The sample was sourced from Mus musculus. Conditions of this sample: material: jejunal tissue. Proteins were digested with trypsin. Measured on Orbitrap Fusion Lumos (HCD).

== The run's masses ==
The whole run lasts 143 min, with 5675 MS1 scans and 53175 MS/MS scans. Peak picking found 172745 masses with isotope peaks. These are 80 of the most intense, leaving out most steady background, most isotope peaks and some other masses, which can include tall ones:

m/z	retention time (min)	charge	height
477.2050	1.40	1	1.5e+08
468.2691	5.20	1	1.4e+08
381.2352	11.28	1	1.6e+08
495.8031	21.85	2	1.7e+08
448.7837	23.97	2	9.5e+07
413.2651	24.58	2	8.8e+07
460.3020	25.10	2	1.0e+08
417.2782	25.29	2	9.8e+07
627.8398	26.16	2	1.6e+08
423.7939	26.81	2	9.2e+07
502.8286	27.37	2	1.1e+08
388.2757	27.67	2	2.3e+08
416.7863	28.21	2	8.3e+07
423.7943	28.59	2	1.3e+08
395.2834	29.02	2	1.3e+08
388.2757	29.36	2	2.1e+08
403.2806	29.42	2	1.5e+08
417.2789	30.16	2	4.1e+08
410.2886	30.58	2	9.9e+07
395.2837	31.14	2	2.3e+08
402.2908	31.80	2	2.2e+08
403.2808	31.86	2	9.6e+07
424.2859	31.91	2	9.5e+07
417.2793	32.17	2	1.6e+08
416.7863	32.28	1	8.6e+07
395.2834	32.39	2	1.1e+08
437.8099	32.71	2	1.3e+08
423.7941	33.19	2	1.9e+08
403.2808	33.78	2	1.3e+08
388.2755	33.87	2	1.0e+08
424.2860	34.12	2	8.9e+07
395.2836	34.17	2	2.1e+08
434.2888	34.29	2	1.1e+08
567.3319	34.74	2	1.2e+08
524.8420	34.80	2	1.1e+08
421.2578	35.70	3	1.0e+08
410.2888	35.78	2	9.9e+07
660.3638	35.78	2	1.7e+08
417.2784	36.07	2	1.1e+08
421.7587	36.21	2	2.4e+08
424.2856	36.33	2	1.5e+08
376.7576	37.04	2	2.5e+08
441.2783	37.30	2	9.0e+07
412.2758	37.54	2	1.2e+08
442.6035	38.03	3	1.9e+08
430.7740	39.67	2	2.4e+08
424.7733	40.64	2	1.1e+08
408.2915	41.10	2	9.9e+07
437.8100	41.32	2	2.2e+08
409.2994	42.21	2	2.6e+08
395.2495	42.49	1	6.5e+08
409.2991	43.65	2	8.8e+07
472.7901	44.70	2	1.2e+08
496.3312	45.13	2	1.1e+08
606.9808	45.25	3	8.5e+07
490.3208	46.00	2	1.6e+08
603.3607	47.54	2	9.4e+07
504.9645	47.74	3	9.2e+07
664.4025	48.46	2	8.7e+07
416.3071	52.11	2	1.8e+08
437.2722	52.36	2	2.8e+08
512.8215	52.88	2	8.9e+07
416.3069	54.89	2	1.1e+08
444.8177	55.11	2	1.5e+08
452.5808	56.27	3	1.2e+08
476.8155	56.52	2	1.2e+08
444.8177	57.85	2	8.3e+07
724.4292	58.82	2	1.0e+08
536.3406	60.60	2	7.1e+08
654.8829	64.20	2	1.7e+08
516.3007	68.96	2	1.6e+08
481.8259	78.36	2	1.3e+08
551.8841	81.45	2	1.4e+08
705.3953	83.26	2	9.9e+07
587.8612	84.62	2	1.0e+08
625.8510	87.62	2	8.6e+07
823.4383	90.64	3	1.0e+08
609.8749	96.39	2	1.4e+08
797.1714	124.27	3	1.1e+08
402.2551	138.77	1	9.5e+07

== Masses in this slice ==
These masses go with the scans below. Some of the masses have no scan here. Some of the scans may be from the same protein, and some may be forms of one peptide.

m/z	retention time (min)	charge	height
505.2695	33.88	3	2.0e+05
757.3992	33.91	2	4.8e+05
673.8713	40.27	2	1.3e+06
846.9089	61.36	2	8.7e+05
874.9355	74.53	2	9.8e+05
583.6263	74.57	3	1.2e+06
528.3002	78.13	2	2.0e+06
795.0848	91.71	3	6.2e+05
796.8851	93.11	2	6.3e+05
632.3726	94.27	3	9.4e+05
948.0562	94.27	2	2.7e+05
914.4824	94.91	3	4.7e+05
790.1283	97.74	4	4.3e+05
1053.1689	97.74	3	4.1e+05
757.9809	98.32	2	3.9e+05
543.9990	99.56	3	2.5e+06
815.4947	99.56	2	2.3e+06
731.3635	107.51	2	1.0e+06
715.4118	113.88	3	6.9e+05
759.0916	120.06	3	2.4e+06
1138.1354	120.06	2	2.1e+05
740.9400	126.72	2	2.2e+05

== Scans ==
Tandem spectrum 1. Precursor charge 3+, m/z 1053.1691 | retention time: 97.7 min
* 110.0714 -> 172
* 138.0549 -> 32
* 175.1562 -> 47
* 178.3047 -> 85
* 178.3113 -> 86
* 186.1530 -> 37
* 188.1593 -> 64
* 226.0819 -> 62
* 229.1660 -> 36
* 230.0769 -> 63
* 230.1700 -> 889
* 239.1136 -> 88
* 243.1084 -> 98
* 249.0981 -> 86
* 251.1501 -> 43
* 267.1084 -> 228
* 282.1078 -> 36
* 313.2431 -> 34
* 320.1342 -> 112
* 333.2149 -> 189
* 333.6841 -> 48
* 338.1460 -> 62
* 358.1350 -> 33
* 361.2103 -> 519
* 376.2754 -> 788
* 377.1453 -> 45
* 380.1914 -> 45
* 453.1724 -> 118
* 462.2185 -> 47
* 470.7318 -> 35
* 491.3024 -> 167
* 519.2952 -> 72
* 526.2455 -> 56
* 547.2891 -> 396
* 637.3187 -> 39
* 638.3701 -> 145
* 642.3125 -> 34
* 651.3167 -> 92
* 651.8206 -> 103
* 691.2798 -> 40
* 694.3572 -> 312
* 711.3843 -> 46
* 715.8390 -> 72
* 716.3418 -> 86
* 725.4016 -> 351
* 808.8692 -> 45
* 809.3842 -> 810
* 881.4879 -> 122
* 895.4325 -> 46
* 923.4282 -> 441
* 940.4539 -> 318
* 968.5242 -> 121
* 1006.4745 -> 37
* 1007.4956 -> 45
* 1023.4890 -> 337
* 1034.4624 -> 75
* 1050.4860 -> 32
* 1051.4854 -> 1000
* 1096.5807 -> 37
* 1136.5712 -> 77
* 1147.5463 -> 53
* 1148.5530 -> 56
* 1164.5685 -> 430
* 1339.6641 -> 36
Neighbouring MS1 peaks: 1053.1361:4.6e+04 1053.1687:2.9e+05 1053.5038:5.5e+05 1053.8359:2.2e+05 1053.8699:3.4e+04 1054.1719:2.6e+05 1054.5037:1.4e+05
Sequence: (+229.16)-MWFDNQIHEADTTENQSGVSFDK(+229.16), 99%
From: Sodium/potassium-transporting ATPase subunit alpha-1 (Atp1a1, Q8VDN2)
Fragment annotation: 110.0714 (H immonium), 230.0769 (internal DN), 230.1700 (intact tag), 239.1136 (internal HE-CO), 243.1084 (internal NQ), 249.0981 (internal HE-H2O), 251.1501 (internal IH), 267.1084 (internal HE), 320.1342 (internal HEA-H2O), 333.2149 (a_1), 338.1460 (internal HEA), 358.1350 (internal DNQ), 361.2103 (b_1), 376.2754 (y_1), 377.1453 (internal FDN), 380.1914 (internal IHE), 453.1724 (internal HEAD), 491.3024 (y_2), 519.2952 (a_2), 547.2891 (b_2), 638.3701 (y_3), 642.3125 (b_8-H2O²⁺), 651.3167 (b_8²⁺), 651.8206 (b_8²⁺+i), 694.3572 (b_3), 715.8390 (b_9²⁺), 716.3418 (b_9²⁺+i), 725.4016 (y_4), 808.8692 (b_11²⁺), 809.3842 (b_4), 881.4879 (y_6), 895.4325 (a_5), 923.4282 (b_5), 968.5242 (y_7), 1023.4890 (a_6), 1034.4624 (b_6-NH3), 1051.4854 (b_6), 1096.5807 (y_8), 1136.5712 (a_7), 1147.5463 (b_7-NH3), 1148.5530 (b_7-NH3+i), 1164.5685 (b_7), 1339.6641 (y_10)

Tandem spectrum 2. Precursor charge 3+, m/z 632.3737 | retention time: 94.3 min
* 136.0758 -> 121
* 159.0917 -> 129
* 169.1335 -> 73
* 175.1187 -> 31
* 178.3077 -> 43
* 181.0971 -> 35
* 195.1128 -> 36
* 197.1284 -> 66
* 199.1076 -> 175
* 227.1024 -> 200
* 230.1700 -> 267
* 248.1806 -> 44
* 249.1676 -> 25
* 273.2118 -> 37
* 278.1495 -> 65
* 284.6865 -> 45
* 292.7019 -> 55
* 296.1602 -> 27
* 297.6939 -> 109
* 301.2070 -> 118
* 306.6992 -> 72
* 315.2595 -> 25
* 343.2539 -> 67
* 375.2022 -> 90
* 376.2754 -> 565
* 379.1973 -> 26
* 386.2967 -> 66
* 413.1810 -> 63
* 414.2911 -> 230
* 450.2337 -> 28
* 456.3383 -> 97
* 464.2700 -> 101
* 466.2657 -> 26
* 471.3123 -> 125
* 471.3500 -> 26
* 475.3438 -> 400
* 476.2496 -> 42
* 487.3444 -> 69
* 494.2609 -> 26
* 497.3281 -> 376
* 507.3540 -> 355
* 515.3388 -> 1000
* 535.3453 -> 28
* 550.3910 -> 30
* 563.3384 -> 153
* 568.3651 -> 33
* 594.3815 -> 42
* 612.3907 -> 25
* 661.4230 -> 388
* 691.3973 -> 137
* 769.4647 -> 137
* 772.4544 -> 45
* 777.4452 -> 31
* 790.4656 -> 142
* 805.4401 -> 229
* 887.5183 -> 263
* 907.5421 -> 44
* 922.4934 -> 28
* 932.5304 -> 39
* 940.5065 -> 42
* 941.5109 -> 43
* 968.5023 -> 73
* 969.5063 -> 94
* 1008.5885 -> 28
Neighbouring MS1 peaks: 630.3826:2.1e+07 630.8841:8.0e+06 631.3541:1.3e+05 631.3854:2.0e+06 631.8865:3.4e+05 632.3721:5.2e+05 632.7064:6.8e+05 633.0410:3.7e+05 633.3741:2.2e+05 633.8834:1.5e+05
Sequence: (+229.16)-ALTPPPTTPEWVK(+229.16), 99%
From: Sodium/potassium-transporting ATPase subunit alpha-1 (Atp1a1, Q8VDN2) (or a close relative)
Fragment annotation: 159.0917 (W immonium), 181.0971 (internal TP-H2O), 195.1128 (internal PP), 199.1076 (internal TP), 227.1024 (internal PE), 230.1700 (intact tag), 273.2118 (a_1), 278.1495 (internal TPP-H2O), 296.1602 (internal TPP), 301.2070 (b_1), 376.2754 (y_1), 386.2967 (a_2), 413.1810 (internal PEW), 414.2911 (b_2), 475.3438 (y_2), 487.3444 (a_3), 494.2609 (internal PPPTT), 497.3281 (b_3-H2O), 515.3388 (b_3), 594.3815 (b_4-H2O), 612.3907 (b_4), 661.4230 (y_3), 772.4544 (y_4-H2O), 790.4656 (y_4), 887.5183 (y_5), 907.5421 (b_7), 1008.5885 (b_8)

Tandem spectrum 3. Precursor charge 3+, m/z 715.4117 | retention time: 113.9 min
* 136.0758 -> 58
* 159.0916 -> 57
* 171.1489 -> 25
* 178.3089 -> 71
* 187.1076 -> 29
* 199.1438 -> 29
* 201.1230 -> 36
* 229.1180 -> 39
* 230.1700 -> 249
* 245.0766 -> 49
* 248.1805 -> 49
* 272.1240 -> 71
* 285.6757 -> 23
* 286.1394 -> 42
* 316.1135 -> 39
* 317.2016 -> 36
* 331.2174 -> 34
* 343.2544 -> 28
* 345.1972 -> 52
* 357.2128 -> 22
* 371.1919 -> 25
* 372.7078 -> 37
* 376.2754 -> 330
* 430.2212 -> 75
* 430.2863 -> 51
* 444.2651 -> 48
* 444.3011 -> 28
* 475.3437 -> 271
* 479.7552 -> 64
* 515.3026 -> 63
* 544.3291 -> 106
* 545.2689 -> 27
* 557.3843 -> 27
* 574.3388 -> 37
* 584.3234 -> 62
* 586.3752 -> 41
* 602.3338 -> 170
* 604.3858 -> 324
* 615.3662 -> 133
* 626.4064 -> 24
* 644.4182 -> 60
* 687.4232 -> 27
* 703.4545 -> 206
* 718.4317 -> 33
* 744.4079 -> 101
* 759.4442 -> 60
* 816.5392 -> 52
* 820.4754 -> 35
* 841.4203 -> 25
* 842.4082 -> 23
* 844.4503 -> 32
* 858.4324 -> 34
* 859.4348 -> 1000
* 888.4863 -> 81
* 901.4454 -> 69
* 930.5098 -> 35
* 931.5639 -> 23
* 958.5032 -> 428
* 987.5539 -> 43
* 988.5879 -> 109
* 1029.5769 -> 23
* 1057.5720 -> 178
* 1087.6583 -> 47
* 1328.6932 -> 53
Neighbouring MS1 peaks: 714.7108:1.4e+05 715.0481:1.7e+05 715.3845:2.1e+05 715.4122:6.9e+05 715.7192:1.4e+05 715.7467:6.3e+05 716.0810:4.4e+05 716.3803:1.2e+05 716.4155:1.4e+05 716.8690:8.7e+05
Sequence: (+229.16)-SINAEDVVVGDLVEVK(+229.16), 99%
From: Sodium/potassium-transporting ATPase subunit alpha-1 (Atp1a1, Q8VDN2)
Fragment annotation: 171.1489 (internal VV-CO), 199.1438 (internal VV), 201.1230 (internal DL-CO), 229.1180 (internal DL), 230.1700 (intact tag), 245.0766 (internal ED), 272.1240 (internal VGD), 286.1394 (internal GDL), 316.1135 (internal AED), 317.2016 (b_1), 371.1919 (internal VVGD), 376.2754 (y_1), 430.2863 (b_2), 475.3437 (y_2), 544.3291 (b_3), 586.3752 (y_3-H2O), 604.3858 (y_3), 615.3662 (b_4), 703.4545 (y_4), 744.4079 (b_5), 816.5392 (y_5), 841.4203 (b_6-H2O), 842.4082 (b_6-NH3), 859.4348 (b_6), 930.5098 (a_7), 931.5639 (y_6), 958.5032 (b_7), 988.5879 (y_7), 1029.5769 (a_8), 1057.5720 (b_8), 1087.6583 (y_8), 1328.6932 (b_11)

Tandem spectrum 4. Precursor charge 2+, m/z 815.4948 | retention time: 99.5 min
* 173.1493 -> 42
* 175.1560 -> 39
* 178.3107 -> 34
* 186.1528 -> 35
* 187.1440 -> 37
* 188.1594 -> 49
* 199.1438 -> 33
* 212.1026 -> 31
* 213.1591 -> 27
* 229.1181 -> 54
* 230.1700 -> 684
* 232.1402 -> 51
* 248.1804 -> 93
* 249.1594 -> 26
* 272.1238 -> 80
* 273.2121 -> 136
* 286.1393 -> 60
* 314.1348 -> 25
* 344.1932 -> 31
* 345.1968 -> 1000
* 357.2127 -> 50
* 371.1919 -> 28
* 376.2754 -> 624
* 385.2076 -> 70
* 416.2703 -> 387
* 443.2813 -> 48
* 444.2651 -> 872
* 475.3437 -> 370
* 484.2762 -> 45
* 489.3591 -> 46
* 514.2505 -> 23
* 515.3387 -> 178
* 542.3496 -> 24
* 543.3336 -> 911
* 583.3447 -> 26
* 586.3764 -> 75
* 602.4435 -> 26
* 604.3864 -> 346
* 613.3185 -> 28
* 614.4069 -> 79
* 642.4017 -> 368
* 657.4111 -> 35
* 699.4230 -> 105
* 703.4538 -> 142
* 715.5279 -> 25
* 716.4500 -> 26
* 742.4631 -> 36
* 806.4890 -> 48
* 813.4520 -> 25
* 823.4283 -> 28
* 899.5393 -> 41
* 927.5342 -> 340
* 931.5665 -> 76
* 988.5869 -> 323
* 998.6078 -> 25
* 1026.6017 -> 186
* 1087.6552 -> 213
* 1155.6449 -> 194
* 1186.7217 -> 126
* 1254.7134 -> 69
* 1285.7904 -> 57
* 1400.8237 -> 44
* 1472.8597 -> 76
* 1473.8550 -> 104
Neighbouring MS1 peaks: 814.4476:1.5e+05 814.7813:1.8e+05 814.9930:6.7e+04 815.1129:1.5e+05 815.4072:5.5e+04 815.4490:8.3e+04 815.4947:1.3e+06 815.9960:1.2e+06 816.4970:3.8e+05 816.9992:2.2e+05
Compared with scan 3, this peptide measures about 514.24 Da lighter. Recurring here: scan 3's y_1, y_2, y_3, y_4, y_6, y_7 and y_8. Shifted by that mass: that scan's b_6 to 345.1968 (b_1 here), b_7 to 444.2651 (b_2 here), b_8 to 543.3336 (b_3 here).
Sequence: (+229.16)-DVVVGDLVEVK(+229.16), 99%
From: Sodium/potassium-transporting ATPase subunit alpha-1 (Atp1a1, Q8VDN2)
Fragment annotation: 199.1438 (internal VV), 213.1591 (internal LV), 229.1181 (internal DL), 230.1700 (intact tag), 272.1238 (internal VGD), 286.1393 (internal GDL), 345.1968 (b_1), 371.1919 (internal VVGD), 376.2754 (y_1), 385.2076 (internal VGDL), 416.2703 (a_2), 444.2651 (b_2), 475.3437 (y_2), 515.3387 (a_3), 543.3336 (b_3), 586.3764 (y_3-H2O), 604.3864 (y_3), 614.4069 (a_4), 642.4017 (b_4), 699.4230 (b_5), 703.4538 (y_4), 806.4890 (precursor-H2O²⁺), 899.5393 (a_7), 927.5342 (b_7), 931.5665 (y_6), 988.5869 (y_7), 998.6078 (a_8), 1026.6017 (b_8), 1087.6552 (y_8), 1155.6449 (b_9), 1186.7217 (y_9), 1254.7134 (b_10), 1285.7904 (y_10)

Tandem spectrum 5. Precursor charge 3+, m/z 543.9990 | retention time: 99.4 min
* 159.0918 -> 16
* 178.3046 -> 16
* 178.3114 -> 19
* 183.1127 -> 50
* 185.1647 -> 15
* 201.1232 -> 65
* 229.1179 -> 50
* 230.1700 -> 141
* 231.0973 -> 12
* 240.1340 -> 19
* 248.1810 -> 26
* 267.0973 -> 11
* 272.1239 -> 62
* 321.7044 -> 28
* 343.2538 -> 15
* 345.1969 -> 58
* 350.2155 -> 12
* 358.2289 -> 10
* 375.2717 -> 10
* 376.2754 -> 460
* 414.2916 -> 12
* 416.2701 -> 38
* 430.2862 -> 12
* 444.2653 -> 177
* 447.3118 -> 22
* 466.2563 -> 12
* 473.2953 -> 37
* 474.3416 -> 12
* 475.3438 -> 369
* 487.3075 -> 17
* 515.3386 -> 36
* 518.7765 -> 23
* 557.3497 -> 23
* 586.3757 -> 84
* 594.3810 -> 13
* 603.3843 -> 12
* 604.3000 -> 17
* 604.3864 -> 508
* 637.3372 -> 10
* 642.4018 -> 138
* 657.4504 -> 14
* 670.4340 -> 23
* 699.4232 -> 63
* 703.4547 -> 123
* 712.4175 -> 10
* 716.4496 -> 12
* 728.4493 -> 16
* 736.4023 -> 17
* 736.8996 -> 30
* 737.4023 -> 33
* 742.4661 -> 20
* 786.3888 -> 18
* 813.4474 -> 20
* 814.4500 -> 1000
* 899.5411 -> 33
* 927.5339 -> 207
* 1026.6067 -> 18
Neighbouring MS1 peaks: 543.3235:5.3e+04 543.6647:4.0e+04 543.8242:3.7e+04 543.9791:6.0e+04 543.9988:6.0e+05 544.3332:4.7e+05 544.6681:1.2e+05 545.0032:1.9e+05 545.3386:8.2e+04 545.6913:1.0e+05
The same neutral mass as scan 4, in a different charge state and at about the same time. Shared peaks include that scan's b_4, b_5, b_7, b_8, y_1, y_2, y_3 and y_4.
Sequence: (+229.16)-DVVVGDLVEVK(+229.16), 99%
From: Sodium/potassium-transporting ATPase subunit alpha-1 (Atp1a1, Q8VDN2)
Fragment annotation: 201.1232 (internal DL-CO), 229.1179 (internal DL), 230.1700 (intact tag), 272.1239 (internal VGD), 345.1969 (b_1), 376.2754 (y_1), 416.2701 (a_2), 444.2653 (b_2), 475.3438 (y_2), 515.3386 (a_3), 586.3757 (y_3-H2O), 604.3864 (y_3), 642.4018 (b_4), 699.4232 (b_5), 703.4547 (y_4), 814.4500 (b_6), 899.5411 (a_7), 927.5339 (b_7), 1026.6067 (b_8)

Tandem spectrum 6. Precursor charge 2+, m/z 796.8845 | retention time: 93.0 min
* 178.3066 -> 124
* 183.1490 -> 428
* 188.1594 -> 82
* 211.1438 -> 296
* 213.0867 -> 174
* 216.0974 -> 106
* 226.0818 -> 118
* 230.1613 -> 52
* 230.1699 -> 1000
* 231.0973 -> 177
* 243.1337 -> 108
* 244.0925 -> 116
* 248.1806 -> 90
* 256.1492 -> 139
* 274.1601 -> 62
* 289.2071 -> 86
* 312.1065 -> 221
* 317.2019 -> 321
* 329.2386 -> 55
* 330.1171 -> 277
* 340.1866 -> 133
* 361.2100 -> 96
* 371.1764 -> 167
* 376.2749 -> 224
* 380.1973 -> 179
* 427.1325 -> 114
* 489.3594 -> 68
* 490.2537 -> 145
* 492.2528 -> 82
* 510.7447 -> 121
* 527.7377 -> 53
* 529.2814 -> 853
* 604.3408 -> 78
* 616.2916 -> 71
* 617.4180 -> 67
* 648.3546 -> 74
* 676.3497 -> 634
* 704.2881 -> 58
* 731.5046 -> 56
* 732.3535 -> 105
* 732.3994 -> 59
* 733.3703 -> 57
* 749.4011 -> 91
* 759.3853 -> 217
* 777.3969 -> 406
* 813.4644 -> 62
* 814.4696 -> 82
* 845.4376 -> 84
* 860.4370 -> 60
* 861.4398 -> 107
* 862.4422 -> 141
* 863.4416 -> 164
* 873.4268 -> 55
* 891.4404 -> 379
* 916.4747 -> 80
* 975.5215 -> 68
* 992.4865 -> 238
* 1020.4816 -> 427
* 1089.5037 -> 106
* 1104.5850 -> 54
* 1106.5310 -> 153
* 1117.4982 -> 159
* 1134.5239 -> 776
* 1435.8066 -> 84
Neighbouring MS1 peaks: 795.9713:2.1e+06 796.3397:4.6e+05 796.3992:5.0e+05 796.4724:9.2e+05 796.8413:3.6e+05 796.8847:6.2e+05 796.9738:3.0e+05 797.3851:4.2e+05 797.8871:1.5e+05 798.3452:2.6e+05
Sequence: (+229.16)-SPDFTNENPLET, 99%
From: Sodium/potassium-transporting ATPase subunit alpha-1 (Atp1a1, Q8VDN2)
Fragment annotation: 230.1699 (intact tag), 231.0973 (y_2-H2O), 289.2071 (a_1), 317.2019 (b_1), 340.1866 (internal PLE), 529.2814 (b_3), 648.3546 (a_4), 676.3497 (b_4), 704.2881 (internal PDFTNE), 749.4011 (a_5), 759.3853 (b_5-H2O), 777.3969 (b_5), 863.4416 (a_6), 873.4268 (b_6-H2O), 891.4404 (b_6), 992.4865 (a_7), 1020.4816 (b_7), 1106.5310 (a_8), 1117.4982 (b_8-NH3), 1134.5239 (b_8)

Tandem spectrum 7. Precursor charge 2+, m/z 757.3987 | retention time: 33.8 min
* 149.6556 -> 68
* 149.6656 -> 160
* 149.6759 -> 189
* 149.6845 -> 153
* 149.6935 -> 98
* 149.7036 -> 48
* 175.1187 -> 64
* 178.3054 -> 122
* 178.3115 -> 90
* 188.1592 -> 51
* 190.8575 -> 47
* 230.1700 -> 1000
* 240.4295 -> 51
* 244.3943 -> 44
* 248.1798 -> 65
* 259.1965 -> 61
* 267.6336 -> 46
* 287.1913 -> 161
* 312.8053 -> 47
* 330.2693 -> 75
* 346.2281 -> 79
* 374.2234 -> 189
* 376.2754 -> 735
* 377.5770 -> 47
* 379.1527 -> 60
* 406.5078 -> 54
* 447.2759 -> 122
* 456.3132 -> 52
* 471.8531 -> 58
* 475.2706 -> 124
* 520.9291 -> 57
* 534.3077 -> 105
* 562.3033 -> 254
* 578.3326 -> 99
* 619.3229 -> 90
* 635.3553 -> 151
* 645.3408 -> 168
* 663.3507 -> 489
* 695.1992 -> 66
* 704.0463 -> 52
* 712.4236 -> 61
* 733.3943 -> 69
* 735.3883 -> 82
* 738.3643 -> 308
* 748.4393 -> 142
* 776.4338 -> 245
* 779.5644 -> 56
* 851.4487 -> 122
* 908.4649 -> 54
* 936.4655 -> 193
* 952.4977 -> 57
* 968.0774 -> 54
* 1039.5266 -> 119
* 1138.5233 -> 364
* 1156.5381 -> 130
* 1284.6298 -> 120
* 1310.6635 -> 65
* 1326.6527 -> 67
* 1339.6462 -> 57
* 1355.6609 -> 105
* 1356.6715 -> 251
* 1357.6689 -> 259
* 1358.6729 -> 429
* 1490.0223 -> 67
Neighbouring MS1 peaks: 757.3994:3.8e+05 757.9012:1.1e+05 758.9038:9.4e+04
Sequence: (+229.16)-GSTSTIC(+57.02)SDK(+229.16), 99%
From: Sodium/potassium-transporting ATPase subunit alpha-1 (Atp1a1, Q8VDN2) (or a close relative)
Fragment annotation: 230.1700 (intact tag), 259.1965 (a_1), 287.1913 (b_1), 346.2281 (a_2), 374.2234 (b_2), 376.2754 (y_1), 447.2759 (a_3), 475.2706 (b_3), 534.3077 (a_4), 562.3033 (b_4), 578.3326 (y_3), 635.3553 (a_5), 645.3408 (b_5-H2O), 663.3507 (b_5), 738.3643 (y_4), 748.4393 (a_6), 776.4338 (b_6), 851.4487 (y_5), 908.4649 (a_7), 936.4655 (b_7), 952.4977 (y_6), 1039.5266 (y_7), 1138.5233 (b_9)

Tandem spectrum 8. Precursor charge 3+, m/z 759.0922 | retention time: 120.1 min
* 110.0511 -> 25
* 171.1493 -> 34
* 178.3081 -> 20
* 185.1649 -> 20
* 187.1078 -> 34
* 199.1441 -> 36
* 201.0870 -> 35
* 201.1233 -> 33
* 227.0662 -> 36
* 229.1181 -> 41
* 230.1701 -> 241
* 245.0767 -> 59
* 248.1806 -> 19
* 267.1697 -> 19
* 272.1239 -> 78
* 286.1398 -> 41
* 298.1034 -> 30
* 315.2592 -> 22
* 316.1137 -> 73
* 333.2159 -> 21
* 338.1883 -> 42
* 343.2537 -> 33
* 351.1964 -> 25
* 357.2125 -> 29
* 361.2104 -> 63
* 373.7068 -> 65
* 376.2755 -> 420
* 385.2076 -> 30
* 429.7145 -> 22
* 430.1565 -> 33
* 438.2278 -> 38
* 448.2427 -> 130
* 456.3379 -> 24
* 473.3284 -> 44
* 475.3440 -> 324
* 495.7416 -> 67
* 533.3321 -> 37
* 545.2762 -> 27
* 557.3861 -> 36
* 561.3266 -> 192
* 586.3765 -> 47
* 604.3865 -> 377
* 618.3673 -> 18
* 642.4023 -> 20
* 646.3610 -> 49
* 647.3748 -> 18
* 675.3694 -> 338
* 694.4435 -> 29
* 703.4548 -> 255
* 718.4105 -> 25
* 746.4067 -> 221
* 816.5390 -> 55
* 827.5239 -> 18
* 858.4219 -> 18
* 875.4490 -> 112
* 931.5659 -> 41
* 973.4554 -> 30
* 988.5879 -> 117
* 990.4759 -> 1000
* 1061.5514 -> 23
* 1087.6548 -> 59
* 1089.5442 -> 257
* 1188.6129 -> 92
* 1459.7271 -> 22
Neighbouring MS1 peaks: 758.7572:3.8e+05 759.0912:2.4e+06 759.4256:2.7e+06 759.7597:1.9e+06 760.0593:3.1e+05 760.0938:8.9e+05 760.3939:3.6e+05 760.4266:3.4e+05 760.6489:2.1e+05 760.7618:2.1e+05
Against scan 3, this peptide measures about 131.04 Da heavier. Shared peaks include that scan's y_1, y_2, y_3, y_4, y_5, y_6, y_7 and y_8. Shifted by that mass: scan 3's b_1 to 448.2427 (b_2 here), b_2 to 561.3266 (b_3 here), b_3 to 675.3694 (b_4 here), b_4 to 746.4067 (b_5 here), b_5 to 875.4490 (b_6 here).
Sequence: (+229.16)-MSINAEDVVVGDLVEVK(+229.16), 99%
From: Sodium/potassium-transporting ATPase subunit alpha-1 (Atp1a1, Q8VDN2)
Fragment annotation: 171.1493 (internal VV-CO), 199.1441 (internal VV), 201.0870 (internal AE), 201.1233 (internal SI), 227.0662 (internal ED-H2O), 229.1181 (internal DL), 230.1701 (intact tag), 245.0767 (internal ED), 272.1239 (internal VGD), 286.1398 (internal GDL), 298.1034 (internal AED-H2O), 316.1137 (internal AED), 333.2159 (a_1), 361.2104 (b_1), 376.2755 (y_1), 385.2076 (internal VGDL), 430.1565 (internal NAED), 448.2427 (b_2), 475.3440 (y_2), 533.3321 (a_3), 561.3266 (b_3), 586.3765 (y_3-H2O), 604.3865 (y_3), 647.3748 (a_4), 675.3694 (b_4), 703.4548 (y_4), 718.4105 (a_5), 746.4067 (b_5), 816.5390 (y_5), 858.4219 (b_6-NH3), 875.4490 (b_6), 931.5659 (y_6), 973.4554 (b_7-NH3), 988.5879 (y_7), 990.4759 (b_7), 1061.5514 (a_8), 1087.6548 (y_8), 1089.5442 (b_8), 1188.6129 (b_9), 1459.7271 (b_12)

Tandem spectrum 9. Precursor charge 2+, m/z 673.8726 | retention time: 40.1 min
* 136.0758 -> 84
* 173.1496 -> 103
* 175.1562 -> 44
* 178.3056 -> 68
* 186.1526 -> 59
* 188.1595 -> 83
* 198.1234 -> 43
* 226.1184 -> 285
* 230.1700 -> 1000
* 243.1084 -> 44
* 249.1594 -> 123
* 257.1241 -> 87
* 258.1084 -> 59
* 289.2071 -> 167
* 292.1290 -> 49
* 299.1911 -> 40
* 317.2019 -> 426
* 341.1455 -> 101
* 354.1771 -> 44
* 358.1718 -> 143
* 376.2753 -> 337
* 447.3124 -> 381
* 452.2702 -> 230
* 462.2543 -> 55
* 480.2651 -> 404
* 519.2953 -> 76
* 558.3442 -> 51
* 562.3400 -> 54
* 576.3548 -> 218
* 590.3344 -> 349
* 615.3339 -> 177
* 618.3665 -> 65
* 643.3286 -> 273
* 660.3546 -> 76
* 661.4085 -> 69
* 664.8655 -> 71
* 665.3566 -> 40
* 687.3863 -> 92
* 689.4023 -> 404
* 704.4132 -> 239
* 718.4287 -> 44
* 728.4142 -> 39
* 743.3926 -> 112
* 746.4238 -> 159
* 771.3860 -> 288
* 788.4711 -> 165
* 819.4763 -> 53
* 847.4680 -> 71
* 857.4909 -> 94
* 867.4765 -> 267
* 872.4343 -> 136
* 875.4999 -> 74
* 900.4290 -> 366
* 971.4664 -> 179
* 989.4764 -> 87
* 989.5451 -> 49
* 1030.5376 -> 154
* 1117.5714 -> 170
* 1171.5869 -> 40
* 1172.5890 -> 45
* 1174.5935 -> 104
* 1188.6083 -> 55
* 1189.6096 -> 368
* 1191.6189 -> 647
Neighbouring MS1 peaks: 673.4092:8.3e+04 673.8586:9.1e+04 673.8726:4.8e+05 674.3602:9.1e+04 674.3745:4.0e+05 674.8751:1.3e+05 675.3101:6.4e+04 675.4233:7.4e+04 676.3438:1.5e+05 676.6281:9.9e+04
Sequence: (+229.16)-SYYQEAK(+229.16), 99%
From: Sodium/potassium-transporting ATPase subunit alpha-1 (Atp1a1, Q8VDN2) (or a close relative)
Fragment annotation: 136.0758 (Y immonium), 230.1700 (intact tag), 258.1084 (internal QE), 289.2071 (a_1), 292.1290 (internal YQ), 317.2019 (b_1), 376.2753 (y_1), 447.3124 (y_2), 452.2702 (a_2), 462.2543 (b_2-H2O), 480.2651 (b_2), 558.3442 (y_3-H2O), 576.3548 (y_3), 615.3339 (a_3), 643.3286 (b_3), 664.8655 (precursor-H2O²⁺), 665.3566 (precursor-NH3²⁺), 687.3863 (y_4-NH3), 704.4132 (y_4), 743.3926 (a_4), 771.3860 (b_4), 867.4765 (y_5), 872.4343 (a_5), 900.4290 (b_5), 971.4664 (b_6), 1030.5376 (y_6)

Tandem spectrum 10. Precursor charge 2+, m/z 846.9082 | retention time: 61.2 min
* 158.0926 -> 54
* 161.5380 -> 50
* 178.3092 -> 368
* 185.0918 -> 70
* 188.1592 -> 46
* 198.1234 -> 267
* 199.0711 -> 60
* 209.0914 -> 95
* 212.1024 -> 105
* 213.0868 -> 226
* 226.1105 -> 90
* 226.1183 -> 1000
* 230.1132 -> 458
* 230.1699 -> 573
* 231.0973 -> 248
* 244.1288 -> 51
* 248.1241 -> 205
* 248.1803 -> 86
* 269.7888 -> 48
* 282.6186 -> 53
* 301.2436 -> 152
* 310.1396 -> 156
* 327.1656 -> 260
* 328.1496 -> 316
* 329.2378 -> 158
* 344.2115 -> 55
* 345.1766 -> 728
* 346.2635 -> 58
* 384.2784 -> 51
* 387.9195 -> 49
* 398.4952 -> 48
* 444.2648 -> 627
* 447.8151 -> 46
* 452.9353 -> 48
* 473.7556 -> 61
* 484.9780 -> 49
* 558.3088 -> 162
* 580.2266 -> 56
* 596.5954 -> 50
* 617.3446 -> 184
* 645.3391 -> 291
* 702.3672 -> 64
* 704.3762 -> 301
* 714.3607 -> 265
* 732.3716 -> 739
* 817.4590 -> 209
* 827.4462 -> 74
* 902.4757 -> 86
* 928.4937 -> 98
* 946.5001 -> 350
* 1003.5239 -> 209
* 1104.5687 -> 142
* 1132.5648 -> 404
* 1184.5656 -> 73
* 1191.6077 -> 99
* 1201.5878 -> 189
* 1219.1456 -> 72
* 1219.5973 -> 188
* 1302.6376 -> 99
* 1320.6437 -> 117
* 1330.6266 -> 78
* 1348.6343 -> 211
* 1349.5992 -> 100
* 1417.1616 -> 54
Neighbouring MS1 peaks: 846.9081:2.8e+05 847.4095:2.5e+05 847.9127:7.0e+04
Sequence: (+229.16)-VDNSSLTGESEPQT, 99%
From: Sodium/potassium-transporting ATPase subunit alpha-1 (Atp1a1, Q8VDN2) (or a close relative)
Fragment annotation: 198.1234 (internal PQ-CO), 226.1183 (internal PQ), 230.1132 (y_2-H2O), 230.1699 (intact tag), 231.0973 (y_2-NH3), 248.1241 (y_2), 301.2436 (a_1), 327.1656 (y_3-H2O), 328.1496 (y_3-NH3), 329.2378 (b_1), 345.1766 (y_3), 444.2648 (b_2), 558.3088 (b_3), 617.3446 (a_4), 645.3391 (b_4), 704.3762 (a_5), 714.3607 (b_5-H2O), 732.3716 (b_5), 827.4462 (b_6-H2O), 928.4937 (b_7-H2O), 946.5001 (b_7), 1003.5239 (b_8), 1104.5687 (a_9), 1132.5648 (b_9), 1191.6077 (a_10), 1201.5878 (b_10-H2O), 1219.5973 (b_10), 1320.6437 (a_11), 1330.6266 (b_11-H2O), 1348.6343 (b_11)

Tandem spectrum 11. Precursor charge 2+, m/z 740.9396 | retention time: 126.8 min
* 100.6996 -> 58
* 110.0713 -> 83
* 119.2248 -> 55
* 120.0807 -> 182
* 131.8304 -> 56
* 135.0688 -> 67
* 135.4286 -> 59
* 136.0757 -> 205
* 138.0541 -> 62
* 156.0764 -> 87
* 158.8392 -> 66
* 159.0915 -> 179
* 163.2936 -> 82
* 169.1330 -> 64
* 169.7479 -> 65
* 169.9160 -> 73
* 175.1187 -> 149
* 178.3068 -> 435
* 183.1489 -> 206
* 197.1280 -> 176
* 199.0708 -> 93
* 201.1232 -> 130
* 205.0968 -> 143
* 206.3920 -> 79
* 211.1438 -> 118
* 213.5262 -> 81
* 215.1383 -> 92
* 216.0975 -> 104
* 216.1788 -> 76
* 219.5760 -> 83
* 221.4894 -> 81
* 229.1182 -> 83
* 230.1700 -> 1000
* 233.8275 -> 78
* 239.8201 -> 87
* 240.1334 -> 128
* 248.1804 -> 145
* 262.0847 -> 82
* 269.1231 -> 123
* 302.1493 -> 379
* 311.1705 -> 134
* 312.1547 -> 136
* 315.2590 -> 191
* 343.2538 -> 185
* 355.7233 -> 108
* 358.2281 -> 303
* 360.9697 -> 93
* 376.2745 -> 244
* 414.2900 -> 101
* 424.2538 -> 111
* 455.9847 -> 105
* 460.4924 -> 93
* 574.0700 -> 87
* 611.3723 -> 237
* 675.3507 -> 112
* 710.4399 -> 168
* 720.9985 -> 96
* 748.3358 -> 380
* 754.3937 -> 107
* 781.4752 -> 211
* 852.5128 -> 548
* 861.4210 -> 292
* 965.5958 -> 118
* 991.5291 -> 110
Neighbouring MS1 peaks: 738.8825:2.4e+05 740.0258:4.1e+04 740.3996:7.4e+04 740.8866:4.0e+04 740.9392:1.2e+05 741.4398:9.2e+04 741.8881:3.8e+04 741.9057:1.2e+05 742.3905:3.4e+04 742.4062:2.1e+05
Sequence: (+229.16)-QPVGVAAIITPW, 99%
From: Succinate-semialdehyde dehydrogenase, mitochondrial (Aldh5a1, Q8BWF0)
Fragment annotation: 159.0915 (W immonium), 205.0968 (y_1), 230.1700 (intact tag), 302.1493 (y_2), 358.2281 (b_1), 424.2538 (internal PVGVA), 611.3723 (b_4), 710.4399 (b_5), 781.4752 (b_6), 852.5128 (b_7), 965.5958 (b_8)

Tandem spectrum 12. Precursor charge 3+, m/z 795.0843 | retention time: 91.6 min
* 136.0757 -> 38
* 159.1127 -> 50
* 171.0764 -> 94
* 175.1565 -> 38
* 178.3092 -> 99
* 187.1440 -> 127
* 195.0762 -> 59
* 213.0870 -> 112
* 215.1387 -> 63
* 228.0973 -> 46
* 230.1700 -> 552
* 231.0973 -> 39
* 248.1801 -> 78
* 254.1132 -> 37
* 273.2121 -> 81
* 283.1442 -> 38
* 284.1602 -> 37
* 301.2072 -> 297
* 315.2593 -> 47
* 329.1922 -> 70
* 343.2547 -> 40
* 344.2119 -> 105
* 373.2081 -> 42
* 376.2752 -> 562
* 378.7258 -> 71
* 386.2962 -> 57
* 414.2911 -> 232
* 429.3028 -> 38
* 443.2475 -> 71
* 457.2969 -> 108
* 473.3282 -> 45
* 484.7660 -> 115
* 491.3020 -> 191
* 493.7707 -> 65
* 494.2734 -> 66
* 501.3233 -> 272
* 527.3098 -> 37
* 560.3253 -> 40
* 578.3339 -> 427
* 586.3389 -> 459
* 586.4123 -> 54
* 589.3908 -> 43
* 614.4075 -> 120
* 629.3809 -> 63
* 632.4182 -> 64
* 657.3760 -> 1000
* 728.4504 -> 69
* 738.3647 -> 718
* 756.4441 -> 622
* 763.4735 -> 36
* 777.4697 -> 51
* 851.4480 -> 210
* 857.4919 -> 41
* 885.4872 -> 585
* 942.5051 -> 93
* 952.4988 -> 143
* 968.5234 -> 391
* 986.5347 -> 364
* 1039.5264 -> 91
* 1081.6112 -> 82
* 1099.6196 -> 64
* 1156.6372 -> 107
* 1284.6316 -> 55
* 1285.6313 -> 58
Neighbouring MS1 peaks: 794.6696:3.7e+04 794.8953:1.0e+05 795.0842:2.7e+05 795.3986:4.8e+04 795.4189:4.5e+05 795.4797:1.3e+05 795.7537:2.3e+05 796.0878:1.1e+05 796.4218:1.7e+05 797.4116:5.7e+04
Against scan 7, the neutral mass is about 869.45 Da heavier. The peaks in common include scan 7's y_1, y_3, y_4, y_5, y_6 and y_7. Moved by the same mass: that scan's b_1 to 1156.6372 (b_9 here).
Sequence: (+229.16)-NLEAVETLGSTSTIC(+57.02)SDK(+229.16), 99%
From: Sodium/potassium-transporting ATPase subunit alpha-1 (Atp1a1, Q8VDN2) (or a close relative)
Fragment annotation: 187.1440 (internal TL-CO), 213.0870 (internal ET-H2O), 215.1387 (internal TL), 230.1700 (intact tag), 231.0973 (internal ET), 344.2119 (b_1), 376.2752 (y_1), 429.3028 (a_2), 443.2475 (internal VETL), 457.2969 (b_2), 491.3020 (y_2), 560.3253 (y_3-H2O), 578.3339 (y_3), 586.3389 (b_3), 629.3809 (a_4), 657.3760 (b_4), 728.4504 (a_5), 738.3647 (y_4), 756.4441 (b_5), 851.4480 (y_5), 857.4919 (a_6), 885.4872 (b_6), 952.4988 (y_6), 968.5234 (b_7-H2O), 986.5347 (b_7), 1039.5264 (y_7), 1081.6112 (b_8-H2O), 1099.6196 (b_8), 1156.6372 (b_9), 1284.6316 (y_10), 1285.6313 (y_10+i)

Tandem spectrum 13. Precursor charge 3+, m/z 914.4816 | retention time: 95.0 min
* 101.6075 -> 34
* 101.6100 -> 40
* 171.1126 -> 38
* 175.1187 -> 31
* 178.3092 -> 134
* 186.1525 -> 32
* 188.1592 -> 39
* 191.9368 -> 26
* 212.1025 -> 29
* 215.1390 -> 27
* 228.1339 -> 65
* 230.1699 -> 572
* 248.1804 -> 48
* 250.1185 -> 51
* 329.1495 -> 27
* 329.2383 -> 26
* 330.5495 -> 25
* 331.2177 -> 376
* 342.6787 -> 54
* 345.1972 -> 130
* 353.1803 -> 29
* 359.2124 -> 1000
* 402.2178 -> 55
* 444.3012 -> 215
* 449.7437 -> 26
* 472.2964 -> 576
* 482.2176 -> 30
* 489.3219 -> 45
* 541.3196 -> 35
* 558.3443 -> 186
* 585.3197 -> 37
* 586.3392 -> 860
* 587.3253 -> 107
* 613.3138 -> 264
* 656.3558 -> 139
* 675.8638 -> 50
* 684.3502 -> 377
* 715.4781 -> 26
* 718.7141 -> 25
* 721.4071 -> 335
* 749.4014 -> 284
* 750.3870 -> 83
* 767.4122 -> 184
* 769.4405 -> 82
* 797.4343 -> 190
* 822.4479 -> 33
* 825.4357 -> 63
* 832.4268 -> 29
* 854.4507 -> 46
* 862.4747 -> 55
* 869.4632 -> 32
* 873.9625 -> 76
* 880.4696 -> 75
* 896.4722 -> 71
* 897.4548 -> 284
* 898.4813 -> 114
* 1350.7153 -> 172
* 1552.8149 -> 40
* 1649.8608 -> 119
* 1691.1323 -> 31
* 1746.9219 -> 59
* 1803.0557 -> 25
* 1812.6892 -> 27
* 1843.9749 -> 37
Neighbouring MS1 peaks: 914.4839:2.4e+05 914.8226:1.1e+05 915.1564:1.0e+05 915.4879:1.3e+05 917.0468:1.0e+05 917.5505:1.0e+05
Sequence: (+229.16)-DGPNALTPPPTTPEWVK(+229.16)FC(+57.02)R, 90%
From: Sodium/potassium-transporting ATPase subunit alpha-1 (Atp1a1, Q8VDN2) (or a close relative)
Fragment annotation: 175.1187 (y_1), 230.1699 (intact tag), 345.1972 (b_1), 402.2178 (b_2), 482.2176 (y_3), 585.3197 (a_4), 613.3138 (b_4), 656.3558 (a_5), 675.8638 (y_8²⁺), 684.3502 (b_5), 769.4405 (a_6), 797.4343 (b_6), 822.4479 (y_4-NH3), 825.4357 (y_11²⁺), 873.9625 (y_12²⁺), 880.4696 (b_7-H2O), 898.4813 (b_7), 1350.7153 (y_8), 1552.8149 (y_10), 1649.8608 (y_11), 1746.9219 (y_12), 1843.9749 (y_13)

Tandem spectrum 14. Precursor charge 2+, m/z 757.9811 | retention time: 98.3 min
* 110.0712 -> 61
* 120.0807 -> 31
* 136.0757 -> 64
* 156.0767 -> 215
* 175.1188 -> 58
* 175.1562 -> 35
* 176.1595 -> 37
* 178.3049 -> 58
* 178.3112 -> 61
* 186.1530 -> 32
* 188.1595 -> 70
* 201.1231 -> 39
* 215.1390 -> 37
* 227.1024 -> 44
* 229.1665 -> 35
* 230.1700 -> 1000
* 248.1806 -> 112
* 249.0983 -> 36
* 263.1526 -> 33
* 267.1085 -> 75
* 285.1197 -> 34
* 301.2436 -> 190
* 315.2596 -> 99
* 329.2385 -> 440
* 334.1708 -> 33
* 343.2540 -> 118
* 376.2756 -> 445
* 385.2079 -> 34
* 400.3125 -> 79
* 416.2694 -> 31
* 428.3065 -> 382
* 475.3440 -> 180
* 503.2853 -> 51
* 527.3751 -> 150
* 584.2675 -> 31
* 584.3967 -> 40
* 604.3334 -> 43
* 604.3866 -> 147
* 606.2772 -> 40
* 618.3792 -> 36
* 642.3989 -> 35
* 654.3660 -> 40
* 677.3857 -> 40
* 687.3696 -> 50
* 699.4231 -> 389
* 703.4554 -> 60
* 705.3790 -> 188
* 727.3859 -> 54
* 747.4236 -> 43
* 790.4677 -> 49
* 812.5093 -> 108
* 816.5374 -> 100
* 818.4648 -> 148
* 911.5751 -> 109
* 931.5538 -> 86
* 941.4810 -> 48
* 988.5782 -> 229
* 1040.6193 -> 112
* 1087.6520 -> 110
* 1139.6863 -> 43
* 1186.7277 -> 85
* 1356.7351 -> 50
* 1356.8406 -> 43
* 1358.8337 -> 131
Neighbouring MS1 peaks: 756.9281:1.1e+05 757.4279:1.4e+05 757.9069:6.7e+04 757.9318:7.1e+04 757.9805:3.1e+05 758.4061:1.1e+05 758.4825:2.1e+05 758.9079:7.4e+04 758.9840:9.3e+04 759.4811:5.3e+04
Compared with scan 4, the neutral mass is about 115.03 Da lighter. Shared peaks include that scan's y_1, y_2, y_3, y_4, y_7, y_8 and y_9. Shifted by that mass: scan 4's b_2 to 329.2385 (b_1 here), b_3 to 428.3065 (b_2 here), b_4 to 527.3751 (b_3 here), b_5 to 584.3967 (b_4 here), b_7 to 812.5093 (b_6 here).
Sequence: (+229.16)-VVVGDLVEVK(+229.16), 99%
From: Sodium/potassium-transporting ATPase subunit alpha-1 (Atp1a1, Q8VDN2) (or a close relative)
Fragment annotation: 230.1700 (intact tag), 301.2436 (a_1), 329.2385 (b_1), 376.2756 (y_1), 385.2079 (internal VGDL), 400.3125 (a_2), 428.3065 (b_2), 475.3440 (y_2), 527.3751 (b_3), 584.3967 (b_4), 604.3866 (y_3), 699.4231 (b_5), 703.4554 (y_4), 812.5093 (b_6), 816.5374 (y_5), 911.5751 (b_7), 988.5782 (y_7), 1040.6193 (b_8), 1087.6520 (y_8), 1139.6863 (b_9), 1186.7277 (y_9)

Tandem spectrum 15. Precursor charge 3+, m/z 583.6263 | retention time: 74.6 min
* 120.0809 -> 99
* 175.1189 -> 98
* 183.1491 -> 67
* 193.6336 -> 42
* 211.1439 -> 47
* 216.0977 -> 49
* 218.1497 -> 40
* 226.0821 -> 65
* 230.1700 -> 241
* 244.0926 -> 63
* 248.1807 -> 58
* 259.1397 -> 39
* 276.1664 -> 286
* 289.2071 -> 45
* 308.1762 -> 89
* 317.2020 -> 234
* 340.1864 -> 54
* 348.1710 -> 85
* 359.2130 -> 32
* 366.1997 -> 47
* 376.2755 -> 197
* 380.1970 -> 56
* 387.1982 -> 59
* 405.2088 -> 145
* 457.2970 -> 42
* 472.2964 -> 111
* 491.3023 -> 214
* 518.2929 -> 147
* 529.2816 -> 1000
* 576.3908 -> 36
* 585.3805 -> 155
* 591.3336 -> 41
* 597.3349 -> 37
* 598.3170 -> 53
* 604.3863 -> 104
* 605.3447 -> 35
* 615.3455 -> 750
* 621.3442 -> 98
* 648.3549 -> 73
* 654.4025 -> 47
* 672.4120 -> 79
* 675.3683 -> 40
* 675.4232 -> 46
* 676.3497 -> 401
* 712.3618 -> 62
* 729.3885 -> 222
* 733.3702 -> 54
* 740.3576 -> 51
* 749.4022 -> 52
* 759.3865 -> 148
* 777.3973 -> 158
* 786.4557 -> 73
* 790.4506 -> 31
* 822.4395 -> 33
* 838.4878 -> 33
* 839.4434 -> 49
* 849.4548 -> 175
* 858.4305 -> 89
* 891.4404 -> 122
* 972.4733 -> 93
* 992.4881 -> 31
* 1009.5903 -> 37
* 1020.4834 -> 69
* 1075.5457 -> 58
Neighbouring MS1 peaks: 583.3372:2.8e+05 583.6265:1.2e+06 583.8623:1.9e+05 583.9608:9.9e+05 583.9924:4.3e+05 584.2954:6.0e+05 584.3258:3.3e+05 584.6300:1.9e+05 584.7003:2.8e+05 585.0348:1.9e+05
Against scan 6, this peptide measures about 156.10 Da heavier. Shared peaks include that scan's b_1, b_3, b_4, b_5, b_6 and b_7.
Sequence: (+229.16)-SPDFTNENPLETR, 99%
From: Sodium/potassium-transporting ATPase subunit alpha-1 (Atp1a1, Q8VDN2)
Fragment annotation: 120.0809 (F immonium), 175.1189 (y_1), 183.1491 (internal PL-CO), 211.1439 (internal PL), 216.0977 (internal TN), 226.0821 (internal NE-H2O), 230.1700 (intact tag), 244.0926 (internal NE), 259.1397 (y_2-NH3), 276.1664 (y_2), 289.2071 (a_1), 308.1762 (y_5²⁺), 317.2020 (b_1), 340.1864 (internal PLE), 387.1982 (y_3-H2O), 405.2088 (y_3), 518.2929 (y_4), 529.2816 (b_3), 597.3349 (y_5-H2O), 598.3170 (y_5-NH3), 615.3455 (y_5), 648.3549 (a_4), 676.3497 (b_4), 712.3618 (y_6-NH3), 729.3885 (y_6), 749.4022 (a_5), 759.3865 (b_5-H2O), 777.3973 (b_5), 858.4305 (y_7), 891.4404 (b_6), 972.4733 (y_8), 992.4881 (a_7), 1020.4834 (b_7)

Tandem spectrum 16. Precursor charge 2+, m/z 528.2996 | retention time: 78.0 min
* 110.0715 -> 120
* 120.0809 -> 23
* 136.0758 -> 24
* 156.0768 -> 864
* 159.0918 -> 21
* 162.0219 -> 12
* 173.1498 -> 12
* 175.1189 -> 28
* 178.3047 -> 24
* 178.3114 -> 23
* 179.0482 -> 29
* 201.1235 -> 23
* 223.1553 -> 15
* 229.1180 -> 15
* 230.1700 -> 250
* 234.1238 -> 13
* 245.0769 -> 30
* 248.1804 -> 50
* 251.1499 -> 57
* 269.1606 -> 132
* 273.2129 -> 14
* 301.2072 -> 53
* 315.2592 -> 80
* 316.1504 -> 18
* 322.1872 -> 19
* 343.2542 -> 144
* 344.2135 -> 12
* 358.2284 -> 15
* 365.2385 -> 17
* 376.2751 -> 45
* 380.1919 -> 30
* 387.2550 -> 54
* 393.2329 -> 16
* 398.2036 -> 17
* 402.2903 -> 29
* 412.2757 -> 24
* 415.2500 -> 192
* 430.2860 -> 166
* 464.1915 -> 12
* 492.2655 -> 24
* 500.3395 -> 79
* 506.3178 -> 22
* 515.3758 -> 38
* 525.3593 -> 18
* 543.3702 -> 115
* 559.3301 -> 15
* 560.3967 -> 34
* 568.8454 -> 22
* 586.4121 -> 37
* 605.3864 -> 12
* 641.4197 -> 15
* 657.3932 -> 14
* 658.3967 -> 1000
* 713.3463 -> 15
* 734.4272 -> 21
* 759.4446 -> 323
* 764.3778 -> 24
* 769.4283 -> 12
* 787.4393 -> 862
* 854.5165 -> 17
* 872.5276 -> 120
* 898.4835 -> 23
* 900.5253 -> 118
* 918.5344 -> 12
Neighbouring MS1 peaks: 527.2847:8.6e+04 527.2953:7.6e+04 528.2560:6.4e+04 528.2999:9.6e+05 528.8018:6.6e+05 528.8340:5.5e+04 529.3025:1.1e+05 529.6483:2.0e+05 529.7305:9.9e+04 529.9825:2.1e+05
Sequence: (+229.16)-LSLDELH, 99%
From: Sodium/potassium-transporting ATPase subunit alpha-1 (Atp1a1, Q8VDN2)
Fragment annotation: 110.0715 (H immonium), 156.0768 (y_1), 201.1235 (internal SL), 229.1180 (internal LD), 230.1700 (intact tag), 245.0769 (internal DE), 251.1499 (y_2-H2O), 269.1606 (y_2), 315.2592 (a_1), 316.1504 (internal SLD), 343.2542 (b_1), 380.1919 (y_3-H2O), 398.2036 (y_3), 402.2903 (a_2), 412.2757 (b_2-H2O), 430.2860 (b_2), 515.3758 (a_3), 525.3593 (b_3-H2O), 543.3702 (b_3), 658.3967 (b_4), 713.3463 (y_6), 759.4446 (a_5), 769.4283 (b_5-H2O), 787.4393 (b_5), 872.5276 (a_6), 900.5253 (b_6)

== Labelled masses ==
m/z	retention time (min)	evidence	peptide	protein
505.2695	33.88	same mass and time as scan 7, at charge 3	(+229.16)-GSTSTIC(+57.02)SDK(+229.16)	Atp1a1 (or a close relative)
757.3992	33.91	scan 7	(+229.16)-GSTSTIC(+57.02)SDK(+229.16)	Atp1a1 (or a close relative)
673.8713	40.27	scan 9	(+229.16)-SYYQEAK(+229.16)	Atp1a1 (or a close relative)
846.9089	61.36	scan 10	(+229.16)-VDNSSLTGESEPQT	Atp1a1 (or a close relative)
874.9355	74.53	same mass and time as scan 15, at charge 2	(+229.16)-SPDFTNENPLETR	Atp1a1
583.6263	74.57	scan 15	(+229.16)-SPDFTNENPLETR	Atp1a1
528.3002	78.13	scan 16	(+229.16)-LSLDELH	Atp1a1
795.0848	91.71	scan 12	(+229.16)-NLEAVETLGSTSTIC(+57.02)SDK(+229.16)	Atp1a1 (or a close relative)
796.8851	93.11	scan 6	(+229.16)-SPDFTNENPLET	Atp1a1
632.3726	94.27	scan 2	(+229.16)-ALTPPPTTPEWVK(+229.16)	Atp1a1 (or a close relative)
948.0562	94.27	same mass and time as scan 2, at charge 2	(+229.16)-ALTPPPTTPEWVK(+229.16)	Atp1a1 (or a close relative)
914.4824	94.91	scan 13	(+229.16)-DGPNALTPPPTTPEWVK(+229.16)FC(+57.02)R	Atp1a1 (or a close relative)
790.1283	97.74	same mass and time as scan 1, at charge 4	(+229.16)-MWFDNQIHEADTTENQSGVSFDK(+229.16)	Atp1a1
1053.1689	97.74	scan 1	(+229.16)-MWFDNQIHEADTTENQSGVSFDK(+229.16)	Atp1a1
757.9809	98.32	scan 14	(+229.16)-VVVGDLVEVK(+229.16)	Atp1a1 (or a close relative)
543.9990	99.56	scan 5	(+229.16)-DVVVGDLVEVK(+229.16)	Atp1a1
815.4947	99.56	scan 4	(+229.16)-DVVVGDLVEVK(+229.16)	Atp1a1
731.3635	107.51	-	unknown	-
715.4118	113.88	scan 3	(+229.16)-SINAEDVVVGDLVEVK(+229.16)	Atp1a1
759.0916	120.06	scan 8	(+229.16)-MSINAEDVVVGDLVEVK(+229.16)	Atp1a1
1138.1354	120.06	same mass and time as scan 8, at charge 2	(+229.16)-MSINAEDVVVGDLVEVK(+229.16)	Atp1a1
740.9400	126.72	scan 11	(+229.16)-QPVGVAAIITPW	Aldh5a1

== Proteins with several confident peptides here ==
- Scans 1, 2, 3, 4, 5, 6, 7, 8, 9, 10, 12, 13, 14, 15 and 16: 14 peptides of Sodium/potassium-transporting ATPase subunit alpha-1 (Atp1a1, Q8VDN2). These scans cover residues 46-52, 75-94, 147-153, 178-194, 213-226, 228-240, 360-377 and 391-413 of its 1023 residues. 7 of the peptides could also come from a close relative.